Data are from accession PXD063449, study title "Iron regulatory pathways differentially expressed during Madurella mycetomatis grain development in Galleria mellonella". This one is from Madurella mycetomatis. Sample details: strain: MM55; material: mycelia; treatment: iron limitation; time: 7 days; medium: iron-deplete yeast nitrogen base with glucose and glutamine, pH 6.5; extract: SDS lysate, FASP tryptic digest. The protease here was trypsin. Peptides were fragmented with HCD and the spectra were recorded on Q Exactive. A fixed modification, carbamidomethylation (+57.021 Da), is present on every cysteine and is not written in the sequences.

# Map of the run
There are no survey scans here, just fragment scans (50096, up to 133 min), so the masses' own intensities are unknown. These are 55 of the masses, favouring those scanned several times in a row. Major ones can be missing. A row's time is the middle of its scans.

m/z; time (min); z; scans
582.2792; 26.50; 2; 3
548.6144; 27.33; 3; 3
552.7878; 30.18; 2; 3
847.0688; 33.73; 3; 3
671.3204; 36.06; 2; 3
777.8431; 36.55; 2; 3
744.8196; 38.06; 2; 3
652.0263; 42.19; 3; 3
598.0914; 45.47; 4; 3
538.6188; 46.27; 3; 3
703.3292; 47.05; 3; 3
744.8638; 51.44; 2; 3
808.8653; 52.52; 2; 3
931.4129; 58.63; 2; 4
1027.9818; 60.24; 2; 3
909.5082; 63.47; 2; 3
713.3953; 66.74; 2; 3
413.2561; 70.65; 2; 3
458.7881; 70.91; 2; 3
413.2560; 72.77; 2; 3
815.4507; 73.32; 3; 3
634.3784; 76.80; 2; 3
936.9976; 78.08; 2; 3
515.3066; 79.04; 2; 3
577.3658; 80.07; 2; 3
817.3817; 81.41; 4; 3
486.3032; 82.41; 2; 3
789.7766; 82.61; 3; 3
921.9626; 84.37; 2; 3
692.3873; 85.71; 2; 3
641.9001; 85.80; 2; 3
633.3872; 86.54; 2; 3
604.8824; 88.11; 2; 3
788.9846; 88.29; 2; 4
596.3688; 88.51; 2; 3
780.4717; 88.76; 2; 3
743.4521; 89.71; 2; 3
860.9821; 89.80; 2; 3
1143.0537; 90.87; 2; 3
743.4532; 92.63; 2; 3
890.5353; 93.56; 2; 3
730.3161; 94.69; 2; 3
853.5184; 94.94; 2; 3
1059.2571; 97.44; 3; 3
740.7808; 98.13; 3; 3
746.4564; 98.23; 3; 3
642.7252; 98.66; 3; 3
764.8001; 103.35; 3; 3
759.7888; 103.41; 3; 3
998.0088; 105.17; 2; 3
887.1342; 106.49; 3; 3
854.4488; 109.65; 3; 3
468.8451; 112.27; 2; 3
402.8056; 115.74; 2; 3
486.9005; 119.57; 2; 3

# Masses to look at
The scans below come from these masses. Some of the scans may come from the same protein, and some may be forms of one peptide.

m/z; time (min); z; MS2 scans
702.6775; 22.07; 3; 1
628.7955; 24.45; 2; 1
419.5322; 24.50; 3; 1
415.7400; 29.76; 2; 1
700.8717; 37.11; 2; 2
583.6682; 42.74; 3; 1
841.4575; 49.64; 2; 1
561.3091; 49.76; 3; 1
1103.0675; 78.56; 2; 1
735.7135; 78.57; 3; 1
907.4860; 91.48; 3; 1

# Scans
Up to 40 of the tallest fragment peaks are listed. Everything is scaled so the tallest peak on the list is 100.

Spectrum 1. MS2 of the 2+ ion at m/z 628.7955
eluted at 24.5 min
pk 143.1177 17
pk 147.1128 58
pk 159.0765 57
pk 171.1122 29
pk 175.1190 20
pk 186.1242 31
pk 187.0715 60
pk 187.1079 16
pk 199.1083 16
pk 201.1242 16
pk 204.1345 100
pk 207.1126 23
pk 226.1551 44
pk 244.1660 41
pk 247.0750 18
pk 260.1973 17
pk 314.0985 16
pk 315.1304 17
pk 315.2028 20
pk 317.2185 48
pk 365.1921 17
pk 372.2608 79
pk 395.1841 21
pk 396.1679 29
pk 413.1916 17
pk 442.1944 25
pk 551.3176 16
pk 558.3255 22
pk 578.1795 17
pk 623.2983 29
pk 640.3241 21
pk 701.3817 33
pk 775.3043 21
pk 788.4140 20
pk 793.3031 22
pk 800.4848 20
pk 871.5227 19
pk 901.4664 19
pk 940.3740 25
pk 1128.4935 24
Fragment ions: 147.1128 -> y1, 204.1345 -> y2, 317.2185 -> y3, 551.3176 -> y5, 1128.4935 -> y10, 793.3031 -> b7, 940.3740 -> b8, 186.1242 -> y2-H2O, 187.1079 -> y2-NH3, 199.1083 -> b2-NH3
Candidates, best first:
- KSDMDESFIGK (confidence 99%)
Source protein: Acetolactate synthase (MMYC01_209728, A0A175VPN9)

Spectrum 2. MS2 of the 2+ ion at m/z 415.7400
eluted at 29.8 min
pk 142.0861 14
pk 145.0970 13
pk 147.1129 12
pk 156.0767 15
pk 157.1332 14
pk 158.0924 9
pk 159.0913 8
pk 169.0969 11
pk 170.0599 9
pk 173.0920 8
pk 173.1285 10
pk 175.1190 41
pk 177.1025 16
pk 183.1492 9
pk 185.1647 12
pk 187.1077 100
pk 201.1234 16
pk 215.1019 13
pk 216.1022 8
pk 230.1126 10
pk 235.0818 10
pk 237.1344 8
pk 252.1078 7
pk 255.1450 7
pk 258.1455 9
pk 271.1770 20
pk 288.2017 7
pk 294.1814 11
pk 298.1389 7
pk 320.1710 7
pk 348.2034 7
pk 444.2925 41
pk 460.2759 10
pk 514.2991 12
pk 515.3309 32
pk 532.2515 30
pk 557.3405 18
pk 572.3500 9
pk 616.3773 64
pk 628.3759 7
Fragment ions: 175.1190 -> y1, 288.2017 -> y2, 444.2925 -> y4, 515.3309 -> y5, 616.3773 -> y6, 215.1019 -> b2, 158.0924 -> y1-NH3, 271.1770 -> y2-NH3, 298.1389 -> b3-H2O, 187.1077 -> a2, 145.0970 -> int(TA-CO), 173.0920 -> int(TA), 173.1285 -> int(VT-CO), 201.1234 -> int(VT), 230.1126 -> int(TAG)
Candidates, best first:
- DVTAGVLR (confidence 99%)
Source protein: Acetolactate synthase (MMYC01_209728, A0A175VPN9)

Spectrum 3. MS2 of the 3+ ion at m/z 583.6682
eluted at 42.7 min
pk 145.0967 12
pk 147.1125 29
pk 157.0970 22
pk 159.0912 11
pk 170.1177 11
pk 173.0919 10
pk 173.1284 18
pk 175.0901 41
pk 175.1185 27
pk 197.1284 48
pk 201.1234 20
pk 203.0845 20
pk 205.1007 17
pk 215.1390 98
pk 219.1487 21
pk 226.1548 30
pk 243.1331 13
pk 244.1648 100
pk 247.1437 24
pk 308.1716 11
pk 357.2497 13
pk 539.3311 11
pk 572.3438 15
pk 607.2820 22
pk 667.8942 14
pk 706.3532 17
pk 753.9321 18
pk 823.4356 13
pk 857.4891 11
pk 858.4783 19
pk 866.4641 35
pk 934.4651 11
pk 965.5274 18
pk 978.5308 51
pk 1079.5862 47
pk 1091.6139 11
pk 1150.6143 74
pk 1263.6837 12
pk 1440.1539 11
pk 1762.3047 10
Fragment ions: 147.1125 -> y1, 244.1648 -> y2, 357.2497 -> y3, 667.8942 -> y13^2, 753.9321 -> y15^2, 243.1331 -> b2, 226.1548 -> y2-H2O, 215.1390 -> a2
Candidates, best first:
- EIATSGRPGPVLVDLPK (confidence 85%)
Source protein: Acetolactate synthase (MMYC01_209728, A0A175VPN9)

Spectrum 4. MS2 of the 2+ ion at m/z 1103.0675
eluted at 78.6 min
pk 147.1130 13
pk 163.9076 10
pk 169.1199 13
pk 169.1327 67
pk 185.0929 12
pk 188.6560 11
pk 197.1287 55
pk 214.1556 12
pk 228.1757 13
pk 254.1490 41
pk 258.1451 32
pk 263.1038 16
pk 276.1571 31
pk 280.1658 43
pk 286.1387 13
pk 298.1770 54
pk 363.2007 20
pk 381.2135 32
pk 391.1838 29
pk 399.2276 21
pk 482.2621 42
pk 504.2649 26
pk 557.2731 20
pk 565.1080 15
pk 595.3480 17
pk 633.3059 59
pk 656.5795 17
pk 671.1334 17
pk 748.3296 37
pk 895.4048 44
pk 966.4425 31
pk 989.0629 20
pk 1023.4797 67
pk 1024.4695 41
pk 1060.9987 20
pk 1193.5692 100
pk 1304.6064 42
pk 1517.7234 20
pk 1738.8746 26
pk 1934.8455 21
Fragment ions: 147.1130 -> y1, 276.1571 -> y2, 391.1838 -> y3, 504.2649 -> y4, 633.3059 -> y5, 748.3296 -> y6, 895.4048 -> y7, 966.4425 -> y8, 1023.4797 -> y9, 1193.5692 -> y11, 258.1451 -> y2-H2O, 1304.6064 -> y12-NH3, 1517.7234 -> y14-H2O, 254.1490 -> b3-H2O, 169.1327 -> int(PV-CO), 197.1287 -> int(PV), 263.1038 -> int(FD), 280.1658 -> int(SIP-H2O), 298.1770 -> int(SIP)
Candidates, best first:
- ASIPVTTTLQGLGAFDELDEK (confidence 99%)
Source protein: Acetolactate synthase (MMYC01_209728, A0A175VPN9)

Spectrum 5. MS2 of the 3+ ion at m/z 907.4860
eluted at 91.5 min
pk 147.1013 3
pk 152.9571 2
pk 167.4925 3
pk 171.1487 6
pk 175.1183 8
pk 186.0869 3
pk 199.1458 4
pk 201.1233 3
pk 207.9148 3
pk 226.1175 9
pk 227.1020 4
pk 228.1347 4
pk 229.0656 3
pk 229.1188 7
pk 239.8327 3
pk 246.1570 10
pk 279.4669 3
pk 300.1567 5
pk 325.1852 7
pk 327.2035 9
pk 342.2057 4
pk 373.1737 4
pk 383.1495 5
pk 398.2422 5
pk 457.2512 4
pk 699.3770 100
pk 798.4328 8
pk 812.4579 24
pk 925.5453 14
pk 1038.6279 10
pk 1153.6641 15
Fragment ions: 175.1183 -> y1, 246.1570 -> y2, 812.4579 -> y7, 925.5453 -> y8, 1038.6279 -> y9, 1153.6641 -> y10, 199.1458 -> b2, 327.2035 -> b3, 398.2422 -> b4, 699.3770 -> b7, 798.4328 -> b8, 171.1487 -> a2, 186.0869 -> int(AN), 201.1233 -> int(VE-CO), 226.1175 -> int(PQ), 228.1347 -> int(VQ), 229.1188 -> int(VE), 300.1567 -> int(EAV), 325.1852 -> int(PQV), 342.2057 -> int(LDL), 373.1737 -> int(ATEA)
Candidates, best first:
- VVQATEAVEGDVAANLDLLIPQVEAR (confidence 90%)
Source protein: Acetolactate synthase (MMYC01_209728, A0A175VPN9)

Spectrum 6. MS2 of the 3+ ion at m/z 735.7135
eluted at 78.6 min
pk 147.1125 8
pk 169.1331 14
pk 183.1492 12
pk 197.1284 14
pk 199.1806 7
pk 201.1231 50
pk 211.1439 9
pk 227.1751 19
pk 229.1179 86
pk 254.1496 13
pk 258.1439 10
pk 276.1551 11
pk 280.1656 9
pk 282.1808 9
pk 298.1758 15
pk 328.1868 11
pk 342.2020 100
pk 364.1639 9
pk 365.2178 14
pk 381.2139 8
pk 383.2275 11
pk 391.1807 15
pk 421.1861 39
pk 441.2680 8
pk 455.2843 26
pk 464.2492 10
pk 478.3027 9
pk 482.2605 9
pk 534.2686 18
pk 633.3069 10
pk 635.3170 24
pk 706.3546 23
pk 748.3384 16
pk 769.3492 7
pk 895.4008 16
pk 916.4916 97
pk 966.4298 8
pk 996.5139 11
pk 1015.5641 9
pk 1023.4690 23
The same neutral mass as scan 4, in a different charge state and at about the same time. Shared peaks include that scan's y1, y2, y3, y5, y6, y7, y8 and y9.
Fragment ions: 147.1125 -> y1, 276.1551 -> y2, 391.1807 -> y3, 633.3069 -> y5, 748.3384 -> y6, 895.4008 -> y7, 966.4298 -> y8, 1023.4690 -> y9, 258.1439 -> y2-H2O, 254.1496 -> b3-H2O
Candidates, best first:
- ASIPVTTTLQGLGAFDELDEK (confidence 90%)
Source protein: Acetolactate synthase (MMYC01_209728, A0A175VPN9)

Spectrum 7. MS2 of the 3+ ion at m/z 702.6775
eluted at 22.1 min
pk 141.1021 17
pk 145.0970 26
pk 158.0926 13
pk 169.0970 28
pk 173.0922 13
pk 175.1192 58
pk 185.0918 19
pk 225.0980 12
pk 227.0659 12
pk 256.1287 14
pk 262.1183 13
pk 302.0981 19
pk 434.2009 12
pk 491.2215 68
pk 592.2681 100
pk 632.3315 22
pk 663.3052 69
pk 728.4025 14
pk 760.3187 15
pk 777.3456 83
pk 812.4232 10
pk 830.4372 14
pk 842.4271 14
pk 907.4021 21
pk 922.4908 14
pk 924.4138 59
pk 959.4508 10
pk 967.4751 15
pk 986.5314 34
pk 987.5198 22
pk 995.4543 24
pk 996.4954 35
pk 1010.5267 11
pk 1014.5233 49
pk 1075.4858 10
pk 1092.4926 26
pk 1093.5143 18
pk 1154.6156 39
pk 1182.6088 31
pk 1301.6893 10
Fragment ions: 175.1192 -> y1, 434.2009 -> y4, 491.2215 -> y5, 592.2681 -> y6, 663.3052 -> y7, 777.3456 -> y8, 924.4138 -> y9, 995.4543 -> y10, 967.4751 -> y19^2, 173.0922 -> b2, 632.3315 -> b6, 830.4372 -> b8, 1014.5233 -> b10, 1182.6088 -> b12, 158.0926 -> y1-NH3, 760.3187 -> y8-NH3, 1075.4858 -> y11-NH3, 256.1287 -> b3-H2O, 812.4232 -> b8-H2O, 145.0970 -> a2, 986.5314 -> a10, 1154.6156 -> a12, 141.1021 -> int(PA-CO), 169.0970 -> int(PA), 185.0918 -> int(PS), 262.1183 -> int(FN)
Candidates, best first:
- ATTTTRPTPSPAFNATGSGDR (confidence 99%)
Source protein: Acetolactate synthase (MMYC01_209728, A0A175VPN9)

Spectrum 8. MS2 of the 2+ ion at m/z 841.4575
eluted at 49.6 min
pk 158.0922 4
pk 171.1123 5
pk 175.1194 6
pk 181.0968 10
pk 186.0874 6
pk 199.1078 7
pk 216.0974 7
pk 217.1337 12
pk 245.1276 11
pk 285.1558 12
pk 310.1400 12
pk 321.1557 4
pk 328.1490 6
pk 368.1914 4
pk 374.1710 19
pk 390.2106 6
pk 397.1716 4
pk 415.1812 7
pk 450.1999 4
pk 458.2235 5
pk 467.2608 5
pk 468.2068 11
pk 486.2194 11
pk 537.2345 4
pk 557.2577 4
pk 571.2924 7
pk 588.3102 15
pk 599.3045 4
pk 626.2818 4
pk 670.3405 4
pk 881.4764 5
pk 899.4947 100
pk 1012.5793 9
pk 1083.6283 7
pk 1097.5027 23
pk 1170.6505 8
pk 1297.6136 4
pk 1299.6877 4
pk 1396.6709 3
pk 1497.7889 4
Fragment ions: 175.1194 -> y1, 588.3102 -> y6, 899.4947 -> y9, 1012.5793 -> y10, 1170.6505 -> y12, 1299.6877 -> y13, 1497.7889 -> y15, 599.3045 -> b6, 670.3405 -> b7, 158.0922 -> y1-NH3, 245.1276 -> y2-NH3, 881.4764 -> y9-H2O, 171.1123 -> int(PT-CO), 181.0968 -> int(PT-H2O), 199.1078 -> int(PT), 310.1400 -> int(PTE-H2O), 328.1490 -> int(PTE), 415.1812 -> int(PTES), 486.2194 -> int(PTESA)
Candidates, best first:
- AIPTESAIPTIPSAASR (confidence 99%)
Source protein: Acetolactate synthase (MMYC01_209728, A0A175VPN9)

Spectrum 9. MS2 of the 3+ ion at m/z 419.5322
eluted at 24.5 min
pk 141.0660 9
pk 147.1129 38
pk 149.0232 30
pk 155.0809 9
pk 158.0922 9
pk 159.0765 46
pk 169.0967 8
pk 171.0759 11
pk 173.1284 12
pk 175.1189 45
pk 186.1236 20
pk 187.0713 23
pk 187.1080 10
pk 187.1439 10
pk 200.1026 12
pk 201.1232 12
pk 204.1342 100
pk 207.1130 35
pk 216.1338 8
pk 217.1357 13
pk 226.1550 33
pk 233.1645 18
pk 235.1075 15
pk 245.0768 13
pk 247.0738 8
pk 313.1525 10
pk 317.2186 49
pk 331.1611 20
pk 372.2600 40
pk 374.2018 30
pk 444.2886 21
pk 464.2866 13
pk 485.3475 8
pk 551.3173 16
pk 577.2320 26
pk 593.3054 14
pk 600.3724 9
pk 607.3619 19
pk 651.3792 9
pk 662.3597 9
Same neutral mass as scan 1, in a different charge state and at about the same time. Recurring here: that scan's y1, y2, y3 and y5.
Fragment ions: 147.1129 -> y1, 204.1342 -> y2, 317.2186 -> y3, 464.2866 -> y4, 551.3173 -> y5, 216.1338 -> b2, 331.1611 -> b3, 577.2320 -> b5, 186.1236 -> y2-H2O, 187.1080 -> y2-NH3, 313.1525 -> b3-H2O
Candidates, best first:
- KSDMDESFIGK (confidence 99%)
Source protein: Acetolactate synthase (MMYC01_209728, A0A175VPN9)

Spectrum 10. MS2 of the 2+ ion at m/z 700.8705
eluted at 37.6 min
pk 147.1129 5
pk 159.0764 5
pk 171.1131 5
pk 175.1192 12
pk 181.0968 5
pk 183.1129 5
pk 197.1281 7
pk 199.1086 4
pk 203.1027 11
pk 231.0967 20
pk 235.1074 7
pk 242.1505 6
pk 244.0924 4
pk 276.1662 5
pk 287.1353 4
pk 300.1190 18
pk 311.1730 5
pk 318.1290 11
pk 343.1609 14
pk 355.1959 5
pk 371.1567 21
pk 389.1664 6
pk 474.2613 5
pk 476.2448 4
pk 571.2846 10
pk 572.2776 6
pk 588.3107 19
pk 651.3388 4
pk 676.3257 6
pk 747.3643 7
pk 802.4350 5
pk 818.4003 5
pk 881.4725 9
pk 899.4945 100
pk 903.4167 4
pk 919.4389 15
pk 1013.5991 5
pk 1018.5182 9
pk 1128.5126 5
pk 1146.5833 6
Relative to scan 8, the neutral mass is about 281.17 Da lighter. Shared peaks include scan 8's y1, y6 and y9. Moved by the same mass: scan 8's b6 to 318.1290 (b3 here), b7 to 389.1664 (b4 here).
Fragment ions: 175.1192 -> y1, 588.3107 -> y6, 802.4350 -> y8, 899.4945 -> y9, 231.0967 -> b2, 318.1290 -> b3, 389.1664 -> b4, 571.2846 -> y6-NH3, 881.4725 -> y9-H2O, 300.1190 -> b3-H2O, 371.1567 -> b4-H2O, 203.1027 -> a2, 159.0764 -> int(SA), 171.1131 -> int(PT-CO), 181.0968 -> int(PT-H2O), 199.1086 -> int(PT)
Candidates, best first:
- TESAIPTIPSAASR (confidence 99%)
Source protein: Acetolactate synthase (MMYC01_209728, A0A175VPN9)

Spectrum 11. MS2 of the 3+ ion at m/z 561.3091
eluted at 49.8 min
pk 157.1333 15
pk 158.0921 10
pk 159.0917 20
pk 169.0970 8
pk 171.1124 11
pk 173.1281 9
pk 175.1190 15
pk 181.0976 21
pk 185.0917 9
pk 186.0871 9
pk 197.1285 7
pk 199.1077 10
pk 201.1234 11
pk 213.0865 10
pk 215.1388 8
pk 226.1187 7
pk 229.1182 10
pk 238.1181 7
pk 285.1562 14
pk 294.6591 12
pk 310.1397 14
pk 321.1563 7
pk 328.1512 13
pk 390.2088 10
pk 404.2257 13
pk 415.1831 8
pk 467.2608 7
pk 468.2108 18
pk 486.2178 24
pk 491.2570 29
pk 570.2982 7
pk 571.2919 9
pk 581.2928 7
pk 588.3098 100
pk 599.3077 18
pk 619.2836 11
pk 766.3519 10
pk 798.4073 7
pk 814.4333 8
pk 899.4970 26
The same neutral mass as scan 8, in a different charge state and at about the same time. Recurring here: scan 8's b6, y1, y6 and y9.
Fragment ions: 175.1190 -> y1, 404.2257 -> y4, 491.2570 -> y5, 588.3098 -> y6, 294.6591 -> y6^2, 899.4970 -> y9, 599.3077 -> b6, 158.0921 -> y1-NH3, 570.2982 -> y6-H2O, 581.2928 -> b6-H2O, 157.1333 -> a2, 171.1124 -> int(PT-CO), 181.0976 -> int(PT-H2O), 185.0917 -> int(PS), 197.1285 -> int(TI-H2O), 199.1077 -> int(PT), 215.1388 -> int(TI), 310.1397 -> int(PTE-H2O), 328.1512 -> int(PTE), 415.1831 -> int(PTES), 486.2178 -> int(PTESA)
Candidates, best first:
- AIPTESAIPTIPSAASR (confidence 90%)
Source protein: Acetolactate synthase (MMYC01_209728, A0A175VPN9)

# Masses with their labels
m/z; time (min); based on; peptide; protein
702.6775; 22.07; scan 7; ATTTTRPTPSPAFNATGSGDR; Acetolactate synthase (A0A175VPN9)
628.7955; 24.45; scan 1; KSDMDESFIGK; Acetolactate synthase (A0A175VPN9)
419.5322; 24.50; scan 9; KSDMDESFIGK; Acetolactate synthase (A0A175VPN9)
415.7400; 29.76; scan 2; DVTAGVLR; Acetolactate synthase (A0A175VPN9)
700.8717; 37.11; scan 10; TESAIPTIPSAASR; Acetolactate synthase (A0A175VPN9)
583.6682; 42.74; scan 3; EIATSGRPGPVLVDLPK; Acetolactate synthase (A0A175VPN9)
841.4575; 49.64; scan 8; AIPTESAIPTIPSAASR; Acetolactate synthase (A0A175VPN9)
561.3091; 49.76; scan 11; AIPTESAIPTIPSAASR; Acetolactate synthase (A0A175VPN9)
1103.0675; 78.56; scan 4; ASIPVTTTLQGLGAFDELDEK; Acetolactate synthase (A0A175VPN9)
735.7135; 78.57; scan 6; ASIPVTTTLQGLGAFDELDEK; Acetolactate synthase (A0A175VPN9)
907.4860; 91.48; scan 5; VVQATEAVEGDVAANLDLLIPQVEAR; Acetolactate synthase (A0A175VPN9)

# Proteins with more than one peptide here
- Scans 1, 2, 3, 4, 5, 6, 7, 8, 9, 10 and 11: 8 peptides of Acetolactate synthase (MMYC01_209728, A0A175VPN9). These scans cover residues 53-73, 84-94, 241-265, 267-283, 335-355 and 424-449 of its 699 residues.